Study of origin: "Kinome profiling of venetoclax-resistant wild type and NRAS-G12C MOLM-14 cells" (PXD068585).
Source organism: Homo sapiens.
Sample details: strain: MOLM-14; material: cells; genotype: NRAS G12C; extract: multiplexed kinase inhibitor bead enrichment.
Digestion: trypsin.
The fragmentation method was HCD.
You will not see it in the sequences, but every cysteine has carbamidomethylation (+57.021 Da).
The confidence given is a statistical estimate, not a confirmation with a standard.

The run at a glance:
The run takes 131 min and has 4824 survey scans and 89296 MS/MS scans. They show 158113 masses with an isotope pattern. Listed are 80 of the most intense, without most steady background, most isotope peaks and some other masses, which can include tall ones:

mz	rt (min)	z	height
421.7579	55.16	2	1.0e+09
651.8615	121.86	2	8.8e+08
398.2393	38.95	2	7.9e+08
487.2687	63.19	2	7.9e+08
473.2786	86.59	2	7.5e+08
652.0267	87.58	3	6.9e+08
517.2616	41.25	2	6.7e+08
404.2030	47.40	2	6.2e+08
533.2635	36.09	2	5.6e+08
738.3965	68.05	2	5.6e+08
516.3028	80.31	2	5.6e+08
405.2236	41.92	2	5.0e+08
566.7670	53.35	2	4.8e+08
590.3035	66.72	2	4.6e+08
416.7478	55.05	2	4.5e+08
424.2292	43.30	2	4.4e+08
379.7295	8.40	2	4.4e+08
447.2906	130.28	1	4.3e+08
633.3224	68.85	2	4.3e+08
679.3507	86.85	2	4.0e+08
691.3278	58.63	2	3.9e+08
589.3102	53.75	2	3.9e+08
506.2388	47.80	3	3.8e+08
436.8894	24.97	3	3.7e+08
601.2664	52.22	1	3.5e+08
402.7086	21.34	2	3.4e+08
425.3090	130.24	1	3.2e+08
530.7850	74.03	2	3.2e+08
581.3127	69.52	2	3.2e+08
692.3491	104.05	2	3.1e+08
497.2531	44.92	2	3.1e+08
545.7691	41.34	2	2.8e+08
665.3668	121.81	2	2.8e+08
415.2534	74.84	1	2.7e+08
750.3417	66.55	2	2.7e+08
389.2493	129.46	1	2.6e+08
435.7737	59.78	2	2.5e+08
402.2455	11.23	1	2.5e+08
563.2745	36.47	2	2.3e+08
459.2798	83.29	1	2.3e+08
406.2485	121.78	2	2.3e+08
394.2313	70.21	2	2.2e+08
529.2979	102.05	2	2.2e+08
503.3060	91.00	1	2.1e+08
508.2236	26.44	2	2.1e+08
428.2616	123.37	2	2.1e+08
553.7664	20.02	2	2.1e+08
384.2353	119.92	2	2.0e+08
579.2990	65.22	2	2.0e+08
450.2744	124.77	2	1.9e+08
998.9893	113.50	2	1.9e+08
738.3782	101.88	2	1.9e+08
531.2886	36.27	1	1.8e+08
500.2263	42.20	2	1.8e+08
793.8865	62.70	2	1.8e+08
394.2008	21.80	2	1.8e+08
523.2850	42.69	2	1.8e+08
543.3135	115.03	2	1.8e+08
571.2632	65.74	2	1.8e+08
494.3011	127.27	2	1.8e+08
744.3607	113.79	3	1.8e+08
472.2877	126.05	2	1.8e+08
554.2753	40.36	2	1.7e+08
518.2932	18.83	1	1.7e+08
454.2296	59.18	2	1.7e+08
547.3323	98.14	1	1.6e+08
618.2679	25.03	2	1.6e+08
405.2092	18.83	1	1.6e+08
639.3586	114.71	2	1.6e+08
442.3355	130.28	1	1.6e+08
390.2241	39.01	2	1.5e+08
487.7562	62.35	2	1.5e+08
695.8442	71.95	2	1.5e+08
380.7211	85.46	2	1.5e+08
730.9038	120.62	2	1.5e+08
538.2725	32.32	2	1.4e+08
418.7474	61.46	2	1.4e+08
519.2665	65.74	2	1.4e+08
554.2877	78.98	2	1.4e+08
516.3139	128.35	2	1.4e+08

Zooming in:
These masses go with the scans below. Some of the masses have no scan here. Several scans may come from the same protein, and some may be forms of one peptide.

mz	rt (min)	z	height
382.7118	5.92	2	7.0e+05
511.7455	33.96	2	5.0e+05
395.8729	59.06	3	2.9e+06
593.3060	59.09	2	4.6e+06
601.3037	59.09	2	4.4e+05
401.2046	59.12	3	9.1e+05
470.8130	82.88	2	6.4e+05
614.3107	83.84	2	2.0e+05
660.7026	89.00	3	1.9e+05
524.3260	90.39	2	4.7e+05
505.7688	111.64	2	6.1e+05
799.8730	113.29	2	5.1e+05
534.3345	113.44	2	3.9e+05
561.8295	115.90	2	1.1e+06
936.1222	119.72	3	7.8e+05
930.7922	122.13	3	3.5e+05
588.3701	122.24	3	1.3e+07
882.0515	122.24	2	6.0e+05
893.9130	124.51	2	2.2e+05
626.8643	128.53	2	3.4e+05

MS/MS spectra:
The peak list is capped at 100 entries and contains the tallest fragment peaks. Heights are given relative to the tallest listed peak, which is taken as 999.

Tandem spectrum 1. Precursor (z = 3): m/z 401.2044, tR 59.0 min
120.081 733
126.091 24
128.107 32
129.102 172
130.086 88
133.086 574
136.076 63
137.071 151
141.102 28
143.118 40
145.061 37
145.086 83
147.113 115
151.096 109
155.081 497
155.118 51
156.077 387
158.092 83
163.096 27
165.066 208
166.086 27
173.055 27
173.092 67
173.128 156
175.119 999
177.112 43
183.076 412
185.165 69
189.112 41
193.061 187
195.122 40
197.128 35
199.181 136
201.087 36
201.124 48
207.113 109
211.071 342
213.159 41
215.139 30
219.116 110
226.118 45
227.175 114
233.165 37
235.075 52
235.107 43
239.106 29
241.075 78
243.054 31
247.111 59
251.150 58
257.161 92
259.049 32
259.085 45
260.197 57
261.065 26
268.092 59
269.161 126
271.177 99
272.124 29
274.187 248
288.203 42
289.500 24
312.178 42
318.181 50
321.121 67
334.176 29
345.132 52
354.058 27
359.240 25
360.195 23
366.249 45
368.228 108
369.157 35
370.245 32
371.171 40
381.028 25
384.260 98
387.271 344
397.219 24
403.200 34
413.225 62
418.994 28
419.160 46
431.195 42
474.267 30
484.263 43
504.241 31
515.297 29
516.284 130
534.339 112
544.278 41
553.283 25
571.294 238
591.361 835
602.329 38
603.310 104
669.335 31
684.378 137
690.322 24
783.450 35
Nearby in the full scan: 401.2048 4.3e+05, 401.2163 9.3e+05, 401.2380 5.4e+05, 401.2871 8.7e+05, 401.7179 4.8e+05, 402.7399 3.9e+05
Candidate peptides:
* DGVM(+15.99)VLSATHR - firm
From: 5'-AMP-activated protein kinase subunit beta-1 (PRKAB1, Q9Y478)
Fragment matches:
175.119 → y1
571.294 → y5
684.378 → y6
158.092 → y1-NH3
413.225 → y3
419.160 → b4
484.263 → y4
312.178 → y2
145.061 → a2
783.450 → y7
272.124 → b3
334.176 → y6-NH3^2+
173.055 → b2
553.283 → y5-H2O

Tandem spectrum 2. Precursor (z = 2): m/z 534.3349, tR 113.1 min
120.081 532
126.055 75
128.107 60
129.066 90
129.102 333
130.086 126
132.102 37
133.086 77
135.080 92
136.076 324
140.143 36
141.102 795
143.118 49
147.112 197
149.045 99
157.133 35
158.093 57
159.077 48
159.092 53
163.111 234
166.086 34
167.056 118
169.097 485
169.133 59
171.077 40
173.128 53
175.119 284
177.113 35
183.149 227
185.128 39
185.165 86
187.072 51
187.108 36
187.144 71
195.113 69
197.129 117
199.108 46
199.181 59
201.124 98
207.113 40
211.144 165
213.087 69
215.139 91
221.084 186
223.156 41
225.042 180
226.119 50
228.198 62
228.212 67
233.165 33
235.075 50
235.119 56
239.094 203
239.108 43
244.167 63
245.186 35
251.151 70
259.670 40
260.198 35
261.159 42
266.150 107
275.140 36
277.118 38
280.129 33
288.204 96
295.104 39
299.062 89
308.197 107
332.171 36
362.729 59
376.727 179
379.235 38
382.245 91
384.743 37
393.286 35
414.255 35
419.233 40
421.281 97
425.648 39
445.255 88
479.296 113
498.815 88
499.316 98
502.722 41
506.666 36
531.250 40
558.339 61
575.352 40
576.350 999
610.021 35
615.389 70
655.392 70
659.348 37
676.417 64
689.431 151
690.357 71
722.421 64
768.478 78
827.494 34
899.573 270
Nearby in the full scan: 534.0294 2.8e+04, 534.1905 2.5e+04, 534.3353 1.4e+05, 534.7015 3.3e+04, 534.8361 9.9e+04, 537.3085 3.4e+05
Candidate peptides:
* APPILPPHLL - firm
From: 5'-AMP-activated protein kinase subunit beta-1 (PRKAB1, Q9Y478)
Fragment matches:
576.350 → y5
141.102 → a2
169.097 → b2
899.573 → y8
689.431 → y6
479.296 → y4
266.150 → b3
308.197 → int. PPI
499.316 → y9^2+ isotope
421.281 → int. PPIL
382.245 → y3
445.255 → int. LPPH
498.815 → y9^2+
615.389 → int. PPILPP
655.392 → int. PILPPH
379.235 → b4
132.102 → y1
332.171 → int. PPH
245.186 → y2

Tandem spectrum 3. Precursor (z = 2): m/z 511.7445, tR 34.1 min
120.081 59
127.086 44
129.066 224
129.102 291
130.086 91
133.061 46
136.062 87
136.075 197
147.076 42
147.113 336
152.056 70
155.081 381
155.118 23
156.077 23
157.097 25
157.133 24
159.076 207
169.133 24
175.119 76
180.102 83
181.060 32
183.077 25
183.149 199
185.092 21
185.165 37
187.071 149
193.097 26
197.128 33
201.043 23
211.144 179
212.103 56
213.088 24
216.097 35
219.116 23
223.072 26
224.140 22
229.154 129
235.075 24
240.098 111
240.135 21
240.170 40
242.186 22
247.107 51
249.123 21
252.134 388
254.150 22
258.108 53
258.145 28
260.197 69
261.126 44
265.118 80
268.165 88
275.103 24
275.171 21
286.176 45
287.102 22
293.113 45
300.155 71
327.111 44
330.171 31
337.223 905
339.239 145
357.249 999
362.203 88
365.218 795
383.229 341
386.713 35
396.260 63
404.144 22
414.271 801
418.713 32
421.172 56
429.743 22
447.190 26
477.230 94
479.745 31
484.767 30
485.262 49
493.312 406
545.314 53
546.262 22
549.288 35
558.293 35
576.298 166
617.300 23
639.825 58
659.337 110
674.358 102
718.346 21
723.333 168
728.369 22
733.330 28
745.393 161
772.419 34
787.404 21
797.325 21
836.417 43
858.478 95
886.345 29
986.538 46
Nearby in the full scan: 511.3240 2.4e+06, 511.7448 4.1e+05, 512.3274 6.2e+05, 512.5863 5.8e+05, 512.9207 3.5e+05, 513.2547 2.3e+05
Candidate peptides:
* DALM(+15.99)VDSQK - good
From: 5'-AMP-activated protein kinase subunit beta-1 (PRKAB1, Q9Y478)
Fragment matches:
147.113 → y1
129.102 → y1-H2O
159.076 → a2
723.333 → y6
576.298 → y5
187.071 → b2
659.337 → y6-CH4SO
477.230 → y4
130.086 → y1-NH3
362.203 → y3
300.155 → b3
836.417 → y7
386.713 → y7-CH4SO^2+
558.293 → y5-H2O
772.419 → y7-CH4SO
418.713 → y7^2+
479.745 → precursor-CH4SO^2+
258.145 → y2-NH3
447.190 → b4
546.262 → b5
275.171 → y2

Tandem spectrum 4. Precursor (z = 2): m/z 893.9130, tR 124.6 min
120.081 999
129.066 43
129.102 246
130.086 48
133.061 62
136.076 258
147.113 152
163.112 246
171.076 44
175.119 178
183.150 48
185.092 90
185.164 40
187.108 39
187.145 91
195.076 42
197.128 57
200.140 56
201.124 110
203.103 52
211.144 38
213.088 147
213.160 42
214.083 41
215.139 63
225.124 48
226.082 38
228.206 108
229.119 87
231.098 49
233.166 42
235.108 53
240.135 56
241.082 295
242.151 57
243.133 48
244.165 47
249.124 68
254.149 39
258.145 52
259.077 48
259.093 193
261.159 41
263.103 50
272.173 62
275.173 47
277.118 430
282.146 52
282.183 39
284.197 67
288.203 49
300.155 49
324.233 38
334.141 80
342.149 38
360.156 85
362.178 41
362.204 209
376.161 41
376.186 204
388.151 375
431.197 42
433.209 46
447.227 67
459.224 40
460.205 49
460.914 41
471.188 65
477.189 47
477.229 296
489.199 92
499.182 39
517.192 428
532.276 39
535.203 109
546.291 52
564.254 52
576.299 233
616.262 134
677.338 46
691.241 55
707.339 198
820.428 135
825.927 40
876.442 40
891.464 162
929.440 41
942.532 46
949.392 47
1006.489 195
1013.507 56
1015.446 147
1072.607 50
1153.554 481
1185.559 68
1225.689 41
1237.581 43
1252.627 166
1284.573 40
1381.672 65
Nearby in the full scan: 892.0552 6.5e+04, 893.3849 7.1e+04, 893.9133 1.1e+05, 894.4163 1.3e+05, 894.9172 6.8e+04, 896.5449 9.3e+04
Candidate peptides:
* (+42.01)-TDFEVFDALMVDSQK - speculative
From: 5'-AMP-activated protein kinase subunit beta-1 (PRKAB1, Q9Y478), if the peptide is right
Fragment matches:
120.081 → imm. F
1153.554 → y10
277.118 → int. FE
517.192 → b4-H2O
388.151 → b3-H2O
477.229 → y4
241.082 → b2-H2O
129.102 → y1-H2O
576.299 → y5
362.204 → y3
376.186 → int. FEV
707.339 → y6
1006.489 → y9
259.093 → b2
1252.627 → y11
891.464 → y8
147.113 → y1
820.428 → y7
616.262 → b5-H2O
201.124 → int. EV-CO
535.203 → b4
229.119 → int. EV
334.141 → int. FDA
249.124 → int. FE-CO
447.227 → int. FDAL
1381.672 → y12
235.108 → int. DF-CO
258.145 → y2-NH3
263.103 → int. DF
300.155 → int. DAL
231.098 → a2
460.205 → y4-NH3
130.086 → y1-NH3
949.392 → b8-H2O
275.173 → y2
433.209 → int. VFDA
431.197 → int. DALM
459.224 → y4-H2O

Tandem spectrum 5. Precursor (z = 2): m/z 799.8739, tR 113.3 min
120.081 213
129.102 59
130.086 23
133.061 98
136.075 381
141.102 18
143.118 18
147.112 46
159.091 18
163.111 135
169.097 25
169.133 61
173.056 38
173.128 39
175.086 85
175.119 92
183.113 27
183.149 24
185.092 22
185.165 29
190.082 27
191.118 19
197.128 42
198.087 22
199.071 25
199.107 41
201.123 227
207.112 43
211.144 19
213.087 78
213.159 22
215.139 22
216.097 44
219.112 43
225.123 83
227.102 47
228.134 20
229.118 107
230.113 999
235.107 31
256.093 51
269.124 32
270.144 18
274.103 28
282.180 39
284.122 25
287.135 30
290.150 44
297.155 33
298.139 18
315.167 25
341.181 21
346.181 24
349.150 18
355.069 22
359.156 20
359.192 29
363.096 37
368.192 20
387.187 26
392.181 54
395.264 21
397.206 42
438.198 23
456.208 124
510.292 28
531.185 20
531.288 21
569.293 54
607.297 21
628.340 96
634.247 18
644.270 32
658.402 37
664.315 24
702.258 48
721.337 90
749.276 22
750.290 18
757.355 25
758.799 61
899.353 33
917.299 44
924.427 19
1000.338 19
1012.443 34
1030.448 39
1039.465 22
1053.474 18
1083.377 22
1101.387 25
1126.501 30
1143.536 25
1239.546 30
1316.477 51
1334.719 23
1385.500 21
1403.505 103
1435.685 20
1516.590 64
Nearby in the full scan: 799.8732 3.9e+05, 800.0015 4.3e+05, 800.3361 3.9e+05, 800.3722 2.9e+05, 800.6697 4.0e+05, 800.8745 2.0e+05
Candidate peptides:
* DTGISCDPALLPEPN - firm
From: 5'-AMP-activated protein kinase subunit beta-1 (PRKAB1, Q9Y478)
Fragment matches:
230.113 → y2
456.208 → y4
133.061 → y1
213.087 → y2-NH3
569.293 → y5
256.093 → b3-H2O
397.206 → int. DPAL
1030.448 → b10
282.180 → int. PAL
363.096 → int. SCD
1012.443 → b10-H2O
899.353 → b9-H2O
359.192 → a4
274.103 → b3
387.187 → b4
1143.536 → b11
199.071 → b2-H2O
284.122 → int. DPA
438.198 → y4-H2O
749.276 → b7
395.264 → int. PALL
359.156 → y3
634.247 → b6

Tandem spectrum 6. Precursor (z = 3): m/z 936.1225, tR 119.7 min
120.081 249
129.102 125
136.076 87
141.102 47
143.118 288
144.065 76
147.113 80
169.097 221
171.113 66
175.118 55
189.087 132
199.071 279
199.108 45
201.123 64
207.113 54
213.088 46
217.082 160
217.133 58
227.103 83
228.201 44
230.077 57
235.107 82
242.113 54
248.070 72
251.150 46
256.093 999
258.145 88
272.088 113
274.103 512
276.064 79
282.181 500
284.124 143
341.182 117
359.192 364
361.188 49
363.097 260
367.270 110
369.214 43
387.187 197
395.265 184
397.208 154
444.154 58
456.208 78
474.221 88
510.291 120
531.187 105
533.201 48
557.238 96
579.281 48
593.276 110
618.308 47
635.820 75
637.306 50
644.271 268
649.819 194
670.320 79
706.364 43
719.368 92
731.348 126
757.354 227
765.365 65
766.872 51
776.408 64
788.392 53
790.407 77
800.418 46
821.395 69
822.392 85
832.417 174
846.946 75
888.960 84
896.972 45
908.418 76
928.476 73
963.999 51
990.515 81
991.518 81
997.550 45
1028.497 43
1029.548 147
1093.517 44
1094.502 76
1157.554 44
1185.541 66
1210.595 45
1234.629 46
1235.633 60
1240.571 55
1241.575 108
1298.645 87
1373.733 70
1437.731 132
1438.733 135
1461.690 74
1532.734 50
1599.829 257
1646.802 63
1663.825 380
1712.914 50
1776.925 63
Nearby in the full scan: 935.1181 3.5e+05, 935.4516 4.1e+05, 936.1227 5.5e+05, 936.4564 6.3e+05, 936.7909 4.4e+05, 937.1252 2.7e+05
Compared with scan 5, the neutral mass is about 1207.61 Da heavier. Shared peaks include that scan's b3 and b4. Moved by the same mass: that scan's y2 to 1437.731 (y12 here), y4 to 1663.825 (y14 here), y5 to 1776.925 (y15 here).
Candidate peptides:
* DTGISCDPALLPEPNHVM(+15.99)LNHLYAL - good
From: 5'-AMP-activated protein kinase subunit beta-1 (PRKAB1, Q9Y478)
Fragment matches:
256.093 → b3-H2O
274.103 → b3
282.181 → int. PAL
1663.825 → y14
359.192 → a4
199.071 → b2-H2O
363.097 → int. SCD
1599.829 → y14-CH4SO
387.187 → b4
395.265 → int. PALL
832.417 → y14^2+
217.082 → b2
397.208 → int. DPAL
1029.548 → y18^2+
284.124 → int. DPA
1438.733 → y12 isotope
189.087 → a2
1437.731 → y12
719.368 → y12^2+
474.221 → b5
258.145 → int. GIS
136.076 → imm. Y
888.960 → y15^2+
991.518 → y8 isotope
990.515 → y8
456.208 → b5-H2O
1373.733 → y12-CH4SO
1776.925 → y15
1646.802 → y14-NH3
444.154 → int. CDPA
1712.914 → y15-CH4SO
800.418 → y14-CH4SO^2+
997.550 → y18-CH4SO^2+
1210.595 → y21^2+

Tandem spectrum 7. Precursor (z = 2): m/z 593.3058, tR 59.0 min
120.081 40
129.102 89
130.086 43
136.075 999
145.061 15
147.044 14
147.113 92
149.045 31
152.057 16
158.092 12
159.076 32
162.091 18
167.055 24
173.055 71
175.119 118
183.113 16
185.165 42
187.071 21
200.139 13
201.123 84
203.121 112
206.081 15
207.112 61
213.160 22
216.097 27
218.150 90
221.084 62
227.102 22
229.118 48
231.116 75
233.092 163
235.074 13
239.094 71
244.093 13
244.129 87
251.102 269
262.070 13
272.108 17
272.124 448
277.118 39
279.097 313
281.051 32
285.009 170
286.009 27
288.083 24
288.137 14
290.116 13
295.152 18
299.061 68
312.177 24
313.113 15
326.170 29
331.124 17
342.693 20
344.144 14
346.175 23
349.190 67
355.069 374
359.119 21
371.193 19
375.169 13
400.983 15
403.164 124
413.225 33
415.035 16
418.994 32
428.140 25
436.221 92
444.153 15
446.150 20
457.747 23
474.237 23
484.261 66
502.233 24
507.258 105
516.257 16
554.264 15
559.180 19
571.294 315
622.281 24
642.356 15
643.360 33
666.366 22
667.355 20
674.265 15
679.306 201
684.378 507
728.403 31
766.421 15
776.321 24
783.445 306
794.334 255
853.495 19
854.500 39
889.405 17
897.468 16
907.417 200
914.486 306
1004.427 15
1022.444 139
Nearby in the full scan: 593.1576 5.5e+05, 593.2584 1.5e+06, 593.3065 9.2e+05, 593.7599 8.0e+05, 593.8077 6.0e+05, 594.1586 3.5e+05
Against scan 1, the neutral mass is about 15.99 Da lighter. Shared peaks include that scan's b3, y1, y2, y3, y4, y5, y6 and y7. Moved by the same mass: that scan's b4 to 403.164.
Candidate peptides:
* DGVMVLSATHR - firm
From: 5'-AMP-activated protein kinase subunit beta-1 (PRKAB1, Q9Y478)
Fragment matches:
684.378 → y6
272.124 → b3
571.294 → y5
914.486 → y8
783.445 → y7
403.164 → b4
175.119 → y1
244.129 → a3
173.055 → b2
484.261 → y4
413.225 → y3
502.233 → b5
312.177 → y2
457.747 → y8^2+
474.237 → a5
666.366 → y6-H2O
667.355 → y6-NH3
342.693 → y6^2+
295.152 → y2-NH3
897.468 → y8-NH3
766.421 → y7-NH3
145.061 → a2
554.264 → y5-NH3
288.137 → int. GVM
375.169 → a4
158.092 → y1-NH3
Further peaks fit a co-eluting peptide: YDLDGDASMAK, charge 2, m/z 593.26; its peaks: y1 147.113, y2 218.150, b2 279.097, y3 349.190, y4 436.221, y5 507.258, y7 679.306, y8 794.334, y9 907.417, y10 1022.444

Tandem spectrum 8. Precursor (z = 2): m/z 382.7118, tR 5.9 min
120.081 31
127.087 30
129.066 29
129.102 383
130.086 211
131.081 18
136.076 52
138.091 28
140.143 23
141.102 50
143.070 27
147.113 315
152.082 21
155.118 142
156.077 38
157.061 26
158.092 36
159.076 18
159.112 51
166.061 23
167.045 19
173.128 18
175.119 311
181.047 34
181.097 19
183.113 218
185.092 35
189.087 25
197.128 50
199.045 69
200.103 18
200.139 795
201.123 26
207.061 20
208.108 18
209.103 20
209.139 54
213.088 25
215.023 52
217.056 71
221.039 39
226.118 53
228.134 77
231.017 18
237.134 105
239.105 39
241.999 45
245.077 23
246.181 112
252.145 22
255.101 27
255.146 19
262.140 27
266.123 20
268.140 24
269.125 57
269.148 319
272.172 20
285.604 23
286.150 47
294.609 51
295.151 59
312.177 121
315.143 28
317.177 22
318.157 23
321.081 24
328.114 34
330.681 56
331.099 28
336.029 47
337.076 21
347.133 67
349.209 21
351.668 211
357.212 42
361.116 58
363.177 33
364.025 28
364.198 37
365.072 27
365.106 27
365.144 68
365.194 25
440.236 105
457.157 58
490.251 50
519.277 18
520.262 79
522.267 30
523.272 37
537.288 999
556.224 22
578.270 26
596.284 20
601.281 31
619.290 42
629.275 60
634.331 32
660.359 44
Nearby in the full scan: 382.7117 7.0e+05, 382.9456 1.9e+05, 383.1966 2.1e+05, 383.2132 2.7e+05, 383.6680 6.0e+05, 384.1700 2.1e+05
Candidate peptides:
* QVTSTTK - speculative
From: Bile acid receptor (NR1H4, Q96RI1), if the peptide is right
Fragment matches:
537.288 → y5
200.139 → a2
129.102 → y1-H2O
269.148 → y5^2+
147.113 → y1
130.086 → y1-NH3
520.262 → y5-NH3
228.134 → b2
601.281 → b6-NH3
349.209 → y3
519.277 → y5-H2O

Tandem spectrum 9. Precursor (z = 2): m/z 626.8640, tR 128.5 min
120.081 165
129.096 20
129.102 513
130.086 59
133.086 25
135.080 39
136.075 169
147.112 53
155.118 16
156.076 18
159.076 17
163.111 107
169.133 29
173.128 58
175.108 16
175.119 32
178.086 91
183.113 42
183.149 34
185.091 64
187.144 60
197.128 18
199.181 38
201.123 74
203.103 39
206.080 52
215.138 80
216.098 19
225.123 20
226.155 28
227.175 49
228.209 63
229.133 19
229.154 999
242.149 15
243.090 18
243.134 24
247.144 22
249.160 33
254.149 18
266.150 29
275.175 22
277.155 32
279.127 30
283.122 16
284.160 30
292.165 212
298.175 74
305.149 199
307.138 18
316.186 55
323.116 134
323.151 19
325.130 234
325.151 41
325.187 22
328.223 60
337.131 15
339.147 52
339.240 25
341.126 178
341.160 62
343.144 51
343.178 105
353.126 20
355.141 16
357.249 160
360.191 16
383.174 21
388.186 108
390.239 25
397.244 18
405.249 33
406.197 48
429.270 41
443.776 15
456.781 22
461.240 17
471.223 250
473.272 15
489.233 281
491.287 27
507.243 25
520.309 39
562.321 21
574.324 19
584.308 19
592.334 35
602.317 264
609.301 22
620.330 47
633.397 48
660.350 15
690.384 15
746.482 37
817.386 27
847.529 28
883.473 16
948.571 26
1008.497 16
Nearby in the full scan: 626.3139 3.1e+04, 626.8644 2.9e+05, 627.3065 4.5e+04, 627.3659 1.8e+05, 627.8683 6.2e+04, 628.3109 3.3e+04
Candidate peptides:
* (+42.01)-YVTTLLYKPI - good
From: 5'-AMP-activated protein kinase subunit beta-1 (PRKAB1, Q9Y478) (or a close relative)
Fragment matches:
229.154 → y2
489.233 → b4-H2O
602.317 → b5-H2O
305.149 → b2
136.075 → imm. Y
357.249 → y3
388.186 → b3-H2O
178.086 → a1
298.175 → int. TTL-H2O
328.223 → int. TLL
316.186 → int. TTL
206.080 → b1
633.397 → y5
406.197 → b3
620.330 → b5
429.270 → int. TTLL
520.309 → y4
746.482 → y6
592.334 → a5
405.249 → int. LYK
277.155 → a2
847.529 → y7
491.287 → int. TLLY
948.571 → y8
339.240 → y3-H2O
390.239 → int. LLY
507.243 → b4

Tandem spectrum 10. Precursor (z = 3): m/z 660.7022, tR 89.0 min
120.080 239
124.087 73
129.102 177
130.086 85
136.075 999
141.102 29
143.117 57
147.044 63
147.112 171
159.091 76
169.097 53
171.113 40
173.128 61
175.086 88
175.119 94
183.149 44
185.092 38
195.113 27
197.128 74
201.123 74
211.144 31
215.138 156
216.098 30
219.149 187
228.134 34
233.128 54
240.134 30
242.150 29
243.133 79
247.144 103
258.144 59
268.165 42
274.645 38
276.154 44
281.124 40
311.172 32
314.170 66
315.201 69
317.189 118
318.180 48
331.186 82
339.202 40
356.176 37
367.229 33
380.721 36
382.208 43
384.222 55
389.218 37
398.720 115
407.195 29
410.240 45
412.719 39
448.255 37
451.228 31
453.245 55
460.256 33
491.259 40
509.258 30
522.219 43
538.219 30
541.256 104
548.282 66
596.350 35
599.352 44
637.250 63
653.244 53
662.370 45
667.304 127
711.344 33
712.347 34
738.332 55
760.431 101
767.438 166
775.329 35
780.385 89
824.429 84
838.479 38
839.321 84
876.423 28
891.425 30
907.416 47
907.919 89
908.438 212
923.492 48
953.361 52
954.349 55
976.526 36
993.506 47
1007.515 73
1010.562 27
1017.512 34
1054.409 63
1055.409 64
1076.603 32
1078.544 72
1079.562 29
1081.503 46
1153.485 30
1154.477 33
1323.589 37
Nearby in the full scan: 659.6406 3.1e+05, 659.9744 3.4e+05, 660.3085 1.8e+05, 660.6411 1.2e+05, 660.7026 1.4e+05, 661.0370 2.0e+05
Candidate peptides:
* FVAAAPVAAATTAAPAAAAAPAK - good
From: Large ribosomal subunit protein uL10 (RPLP0, P05388)
Fragment matches:
120.080 → imm. F
219.149 → a2
129.102 → y1-H2O
147.112 → y1
767.438 → y9
247.144 → b2
130.086 → y1-NH3
201.123 → y2-NH3
315.201 → y3
384.222 → y9^2+
318.180 → b3
599.352 → y7
838.479 → y10
389.218 → b4
460.256 → b5
1010.562 → y12

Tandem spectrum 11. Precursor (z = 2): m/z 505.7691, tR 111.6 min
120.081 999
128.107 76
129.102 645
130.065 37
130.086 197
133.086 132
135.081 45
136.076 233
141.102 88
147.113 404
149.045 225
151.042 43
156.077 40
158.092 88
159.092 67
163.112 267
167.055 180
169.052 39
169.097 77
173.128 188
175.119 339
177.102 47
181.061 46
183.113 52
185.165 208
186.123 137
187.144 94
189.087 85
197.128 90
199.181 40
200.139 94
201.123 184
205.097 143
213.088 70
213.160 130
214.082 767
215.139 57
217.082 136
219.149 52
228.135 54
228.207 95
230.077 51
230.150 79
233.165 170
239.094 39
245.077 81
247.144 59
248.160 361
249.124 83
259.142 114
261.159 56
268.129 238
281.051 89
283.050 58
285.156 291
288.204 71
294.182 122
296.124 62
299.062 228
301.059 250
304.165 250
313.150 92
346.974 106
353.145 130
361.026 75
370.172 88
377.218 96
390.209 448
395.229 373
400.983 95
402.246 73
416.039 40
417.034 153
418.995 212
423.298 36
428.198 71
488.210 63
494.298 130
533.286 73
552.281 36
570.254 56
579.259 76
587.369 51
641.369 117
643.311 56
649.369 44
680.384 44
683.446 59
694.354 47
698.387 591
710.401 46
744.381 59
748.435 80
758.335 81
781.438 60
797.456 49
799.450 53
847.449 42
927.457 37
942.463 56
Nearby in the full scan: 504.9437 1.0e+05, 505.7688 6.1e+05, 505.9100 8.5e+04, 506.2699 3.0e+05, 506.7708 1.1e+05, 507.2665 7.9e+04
Candidate peptides:
* (+42.01)-GNVGFVFTK - good
From: Large ribosomal subunit protein uL10 (RPLP0, P05388) (or a close relative)
Fragment matches:
120.081 → imm. F
214.082 → b2
129.102 → y1-H2O
698.387 → y6
147.113 → y1
395.229 → y3
248.160 → y2
285.156 → a3
304.165 → int. VGF
130.086 → y1-NH3
494.298 → y4
353.145 → b4-NH3
641.369 → y5
377.218 → y3-H2O
313.150 → b3
370.172 → b4
230.150 → y2-H2O
296.124 → b3-NH3
797.456 → y7

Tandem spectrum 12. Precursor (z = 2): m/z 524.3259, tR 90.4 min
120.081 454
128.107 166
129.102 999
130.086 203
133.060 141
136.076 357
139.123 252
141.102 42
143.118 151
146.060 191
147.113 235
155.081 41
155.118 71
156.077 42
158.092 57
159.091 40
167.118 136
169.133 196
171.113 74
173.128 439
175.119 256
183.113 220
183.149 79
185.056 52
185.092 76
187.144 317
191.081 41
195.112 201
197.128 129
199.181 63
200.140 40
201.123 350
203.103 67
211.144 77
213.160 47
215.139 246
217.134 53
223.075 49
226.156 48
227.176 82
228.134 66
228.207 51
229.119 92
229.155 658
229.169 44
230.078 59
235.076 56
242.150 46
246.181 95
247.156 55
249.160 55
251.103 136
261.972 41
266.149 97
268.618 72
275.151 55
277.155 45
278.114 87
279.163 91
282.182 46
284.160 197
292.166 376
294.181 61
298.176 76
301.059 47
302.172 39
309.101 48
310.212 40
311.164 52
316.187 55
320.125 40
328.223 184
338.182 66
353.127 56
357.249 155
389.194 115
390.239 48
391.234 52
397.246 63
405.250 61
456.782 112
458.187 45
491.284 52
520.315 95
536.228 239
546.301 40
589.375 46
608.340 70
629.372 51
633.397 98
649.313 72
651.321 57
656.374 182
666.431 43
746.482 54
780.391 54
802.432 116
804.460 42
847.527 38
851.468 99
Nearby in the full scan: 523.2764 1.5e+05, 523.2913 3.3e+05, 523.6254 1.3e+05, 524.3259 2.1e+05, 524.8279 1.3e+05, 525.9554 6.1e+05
Relative to scan 9, this peptide measures about 205.08 Da lighter. The peaks in common include scan 9's y2, y3, y4, y5, y6 and y7. Moved by the same mass: scan 9's b3 to 201.123 (b2 here), b4 to 302.172 (b3 here).
Candidate peptides:
* VTTLLYKPI - firm
From: 5'-AMP-activated protein kinase subunit beta-1 (PRKAB1, Q9Y478) (or a close relative)
Fragment matches:
229.155 → y2
173.128 → a2
136.076 → imm. Y
201.123 → b2
183.113 → b2-H2O
284.160 → b3-H2O
328.223 → int. TLL
357.249 → y3
633.397 → y5
520.315 → y4
211.144 → y2-H2O
298.176 → int. TTL-H2O
397.246 → b4-H2O
405.250 → int. LYK
316.187 → int. TTL
746.482 → y6
491.284 → int. TLLY
390.239 → int. LLY
310.212 → int. TLL-H2O
302.172 → b3
847.527 → y7

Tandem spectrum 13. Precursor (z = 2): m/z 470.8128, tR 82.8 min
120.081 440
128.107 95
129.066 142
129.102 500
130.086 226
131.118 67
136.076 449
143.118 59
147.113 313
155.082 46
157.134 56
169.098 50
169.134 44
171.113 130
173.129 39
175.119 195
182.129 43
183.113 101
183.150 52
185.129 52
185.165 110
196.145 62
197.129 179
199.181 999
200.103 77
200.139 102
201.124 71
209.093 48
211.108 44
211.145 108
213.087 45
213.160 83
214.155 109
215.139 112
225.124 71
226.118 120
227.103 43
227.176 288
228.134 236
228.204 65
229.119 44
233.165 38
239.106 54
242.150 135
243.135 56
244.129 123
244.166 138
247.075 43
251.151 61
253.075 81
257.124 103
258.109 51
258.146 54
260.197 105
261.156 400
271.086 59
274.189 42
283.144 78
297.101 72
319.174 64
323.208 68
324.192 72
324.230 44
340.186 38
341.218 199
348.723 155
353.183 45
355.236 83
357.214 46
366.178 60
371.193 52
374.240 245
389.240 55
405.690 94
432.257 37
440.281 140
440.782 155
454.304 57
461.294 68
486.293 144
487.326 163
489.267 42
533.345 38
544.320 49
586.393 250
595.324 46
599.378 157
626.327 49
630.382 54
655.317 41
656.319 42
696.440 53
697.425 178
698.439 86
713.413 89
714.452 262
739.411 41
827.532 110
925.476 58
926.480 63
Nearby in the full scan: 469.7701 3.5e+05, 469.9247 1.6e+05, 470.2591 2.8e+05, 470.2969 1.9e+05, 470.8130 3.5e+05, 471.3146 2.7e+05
Candidate peptides:
* LLQVILNK - firm
From: 5'-AMP-activated protein kinase subunit beta-1 (PRKAB1, Q9Y478) (or a close relative)
Fragment matches:
199.181 → a2
129.102 → y1-H2O
261.156 → y2
147.113 → y1
227.176 → b2
714.452 → y6
586.393 → y5
374.240 → y3
130.086 → y1-NH3
341.218 → int. LQV
697.425 → y6-NH3
487.326 → y4
244.166 → y4^2+
244.129 → y2-NH3
827.532 → y7
355.236 → b3
454.304 → b4
357.214 → y3-NH3

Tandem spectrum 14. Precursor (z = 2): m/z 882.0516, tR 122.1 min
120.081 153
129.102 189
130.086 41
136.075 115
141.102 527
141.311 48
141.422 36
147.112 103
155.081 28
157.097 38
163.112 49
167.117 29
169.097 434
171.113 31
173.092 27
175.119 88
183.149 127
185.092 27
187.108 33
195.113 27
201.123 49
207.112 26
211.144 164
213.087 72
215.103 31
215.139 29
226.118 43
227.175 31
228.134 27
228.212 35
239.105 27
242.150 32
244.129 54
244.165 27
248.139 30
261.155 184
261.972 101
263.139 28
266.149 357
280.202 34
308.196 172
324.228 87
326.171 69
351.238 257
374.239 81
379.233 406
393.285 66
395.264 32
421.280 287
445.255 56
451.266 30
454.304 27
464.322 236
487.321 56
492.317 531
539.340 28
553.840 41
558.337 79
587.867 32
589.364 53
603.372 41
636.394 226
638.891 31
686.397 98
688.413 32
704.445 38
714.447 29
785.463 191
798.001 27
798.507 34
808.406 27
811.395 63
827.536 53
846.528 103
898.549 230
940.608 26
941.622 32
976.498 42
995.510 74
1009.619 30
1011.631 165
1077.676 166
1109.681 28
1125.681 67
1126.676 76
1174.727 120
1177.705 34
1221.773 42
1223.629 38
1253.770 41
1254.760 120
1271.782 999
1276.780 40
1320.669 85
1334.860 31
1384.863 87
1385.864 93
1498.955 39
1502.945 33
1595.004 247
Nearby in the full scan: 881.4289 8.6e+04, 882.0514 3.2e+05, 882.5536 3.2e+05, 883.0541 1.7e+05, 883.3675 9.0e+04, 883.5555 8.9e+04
Relative to scan 2, this peptide measures about 695.43 Da heavier. Recurring here: scan 2's b2, b3 and b4. Moved by the same mass: scan 2's y1 to 827.536 (y7 here), y2 to 940.608 (y8 here), y3 to 1077.676 (y9 here), y4 to 1174.727 (y10 here), y5 to 1271.782 (y11 here).
Candidate peptides:
* APPILPPHLLQVILNK - firm
From: 5'-AMP-activated protein kinase subunit beta-1 (PRKAB1, Q9Y478)
Fragment matches:
1271.782 → y11
492.317 → b5
141.102 → a2
169.097 → b2
379.233 → b4
266.149 → b3
421.280 → int. PPIL
351.238 → a4
1595.004 → y14
464.322 → a5
636.394 → y11^2+
129.102 → y1-H2O
261.155 → y2
308.196 → int. PPI
1077.676 → y9
211.144 → int. PI
183.149 → int. PI-CO
1254.760 → y11-NH3
1174.727 → y10
147.112 → y1
846.528 → y15^2+
686.397 → int. PPHLLQ
1385.864 → y12 isotope
1384.863 → y12
324.228 → int. PIL
374.239 → y3
558.337 → int. PPHLL
445.255 → int. LPPH
487.321 → y4
244.129 → y2-NH3
827.536 → y7
589.364 → b6
130.086 → y1-NH3
1276.780 → b12
798.507 → y14^2+ isotope
1177.705 → b11
1502.945 → b14
587.867 → y10^2+
242.150 → int. LQ
688.413 → int. PHLLQV
638.891 → b12^2+
227.175 → int. IL
248.139 → b3-H2O
714.447 → y6
167.117 → int. PP-CO
539.340 → y9^2+
228.134 → int. QV
798.001 → y14^2+
195.113 → int. PP
454.304 → int. LLQV
940.608 → y8

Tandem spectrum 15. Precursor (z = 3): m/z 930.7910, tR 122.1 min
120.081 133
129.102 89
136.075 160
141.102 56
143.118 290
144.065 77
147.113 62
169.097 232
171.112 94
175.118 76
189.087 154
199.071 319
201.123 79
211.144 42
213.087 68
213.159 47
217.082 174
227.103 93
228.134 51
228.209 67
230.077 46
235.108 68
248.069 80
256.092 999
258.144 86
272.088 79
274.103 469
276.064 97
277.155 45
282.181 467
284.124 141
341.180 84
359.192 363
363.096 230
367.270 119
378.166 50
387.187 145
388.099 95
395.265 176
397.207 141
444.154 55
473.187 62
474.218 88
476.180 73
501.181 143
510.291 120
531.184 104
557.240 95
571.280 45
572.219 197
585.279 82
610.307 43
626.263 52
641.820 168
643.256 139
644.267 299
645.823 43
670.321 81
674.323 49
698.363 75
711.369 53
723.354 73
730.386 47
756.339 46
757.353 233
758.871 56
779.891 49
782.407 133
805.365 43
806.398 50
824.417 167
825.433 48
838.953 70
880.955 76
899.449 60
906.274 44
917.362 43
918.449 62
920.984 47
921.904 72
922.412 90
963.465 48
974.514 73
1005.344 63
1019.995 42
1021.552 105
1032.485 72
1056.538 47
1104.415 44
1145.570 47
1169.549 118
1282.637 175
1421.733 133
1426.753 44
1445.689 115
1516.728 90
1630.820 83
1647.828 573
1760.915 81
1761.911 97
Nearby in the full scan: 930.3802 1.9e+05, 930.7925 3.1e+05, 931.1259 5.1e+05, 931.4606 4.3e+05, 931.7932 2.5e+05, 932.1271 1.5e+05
Relative to scan 6, this peptide measures about 15.99 Da lighter. The peaks in common include that scan's b2, b3, b4 and b5. Shifted by that mass, divided by the ion's charge: that scan's y8 to 974.514, y12 to 1421.733, y12^2+ to 711.369, y14 to 1647.828, y14^2+ to 824.417.
Candidate peptides:
* DTGISCDPALLPEPNHVMLNHLYAL - good
From: 5'-AMP-activated protein kinase subunit beta-1 (PRKAB1, Q9Y478)
Fragment matches:
256.092 → b3-H2O
1647.828 → y14
274.103 → b3
282.181 → int. PAL
359.192 → a4
199.071 → b2-H2O
363.096 → int. SCD
395.265 → int. PALL
217.082 → b2
824.417 → y14^2+
136.075 → imm. Y
189.087 → a2
387.187 → b4
284.124 → int. DPA
397.207 → int. DPAL
1421.733 → y12
1021.552 → y18^2+
1761.911 → y15 isotope
474.218 → b5
258.144 → int. GIS
1760.915 → y15
880.955 → y15^2+
476.180 → int. ISCD
974.514 → y8
444.154 → int. CDPA
711.369 → y12^2+
674.323 → int. PEPNHV
730.386 → y6
917.362 → b9

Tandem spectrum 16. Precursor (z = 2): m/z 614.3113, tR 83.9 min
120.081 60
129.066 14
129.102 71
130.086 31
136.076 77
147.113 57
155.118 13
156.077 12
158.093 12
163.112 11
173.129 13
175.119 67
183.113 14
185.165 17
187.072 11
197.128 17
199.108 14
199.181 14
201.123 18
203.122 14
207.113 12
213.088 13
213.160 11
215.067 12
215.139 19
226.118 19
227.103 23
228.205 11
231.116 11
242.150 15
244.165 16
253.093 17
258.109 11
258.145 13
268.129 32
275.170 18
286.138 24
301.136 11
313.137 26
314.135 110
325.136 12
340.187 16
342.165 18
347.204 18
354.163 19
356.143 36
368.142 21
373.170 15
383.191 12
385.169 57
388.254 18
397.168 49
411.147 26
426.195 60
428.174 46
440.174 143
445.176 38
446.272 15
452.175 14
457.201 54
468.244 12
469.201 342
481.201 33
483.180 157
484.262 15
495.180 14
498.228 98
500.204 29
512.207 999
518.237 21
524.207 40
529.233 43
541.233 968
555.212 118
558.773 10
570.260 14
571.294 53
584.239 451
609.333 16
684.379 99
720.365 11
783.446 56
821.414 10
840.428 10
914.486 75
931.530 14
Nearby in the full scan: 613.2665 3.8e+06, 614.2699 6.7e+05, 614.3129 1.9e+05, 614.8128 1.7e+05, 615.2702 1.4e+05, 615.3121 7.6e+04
Candidate peptides:
* (+42.01)-DGVMVLSATHR - speculative
From: 5'-AMP-activated protein kinase subunit beta-1 (PRKAB1, Q9Y478), if the peptide is right
Fragment matches:
314.135 → b3
684.379 → y6
914.486 → y8
175.119 → y1
783.446 → y7
571.294 → y5
445.176 → b4
286.138 → a3
484.262 → y4
158.093 → y1-NH3
215.067 → b2
187.072 → a2

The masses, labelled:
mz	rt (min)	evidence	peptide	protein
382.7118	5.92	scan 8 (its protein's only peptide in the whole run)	QVTSTTK (only a guess)	NR1H4, if the peptide is right (rests on one peptide)
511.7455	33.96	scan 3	DALM(+15.99)VDSQK	PRKAB1
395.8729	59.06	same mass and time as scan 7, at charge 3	DGVMVLSATHR	PRKAB1
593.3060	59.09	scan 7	DGVMVLSATHR	PRKAB1
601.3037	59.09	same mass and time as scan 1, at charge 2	DGVM(+15.99)VLSATHR	PRKAB1
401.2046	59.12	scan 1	DGVM(+15.99)VLSATHR	PRKAB1
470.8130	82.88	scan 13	LLQVILNK	PRKAB1 (or a close relative)
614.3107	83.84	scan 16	(+42.01)-DGVMVLSATHR (only a guess)	PRKAB1, if the peptide is right
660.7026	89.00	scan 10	FVAAAPVAAATTAAPAAAAAPAK	RPLP0
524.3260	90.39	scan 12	VTTLLYKPI	PRKAB1 (or a close relative)
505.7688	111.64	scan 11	(+42.01)-GNVGFVFTK	RPLP0 (or a close relative)
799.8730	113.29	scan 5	DTGISCDPALLPEPN	PRKAB1
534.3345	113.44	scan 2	APPILPPHLL	PRKAB1
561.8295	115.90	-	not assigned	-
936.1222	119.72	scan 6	DTGISCDPALLPEPNHVM(+15.99)LNHLYAL	PRKAB1
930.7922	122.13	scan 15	DTGISCDPALLPEPNHVMLNHLYAL	PRKAB1
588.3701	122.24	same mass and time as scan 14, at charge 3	APPILPPHLLQVILNK	PRKAB1
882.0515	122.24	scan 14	APPILPPHLLQVILNK	PRKAB1
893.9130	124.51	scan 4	(+42.01)-TDFEVFDALMVDSQK (only a guess)	PRKAB1, if the peptide is right
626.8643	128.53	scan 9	(+42.01)-YVTTLLYKPI	PRKAB1 (or a close relative)

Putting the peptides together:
- Scans 1, 2, 3, 5, 6, 7, 9, 12, 13, 14 and 15: 9 peptides of 5'-AMP-activated protein kinase subunit beta-1 (PRKAB1, Q9Y478). These scans cover residues 164-172, 202-242, 246-256 and 261-270 of its 270 residues. 3 of the peptides could also come from a close relative. Scans 4 and 16 may belong here too.
- Scans 10 and 11: 2 peptides of Large ribosomal subunit protein uL10 (RPLP0, P05388). These scans cover residues 84-92 and 275-297 of its 317 residues. 1 of the peptides could also come from a close relative.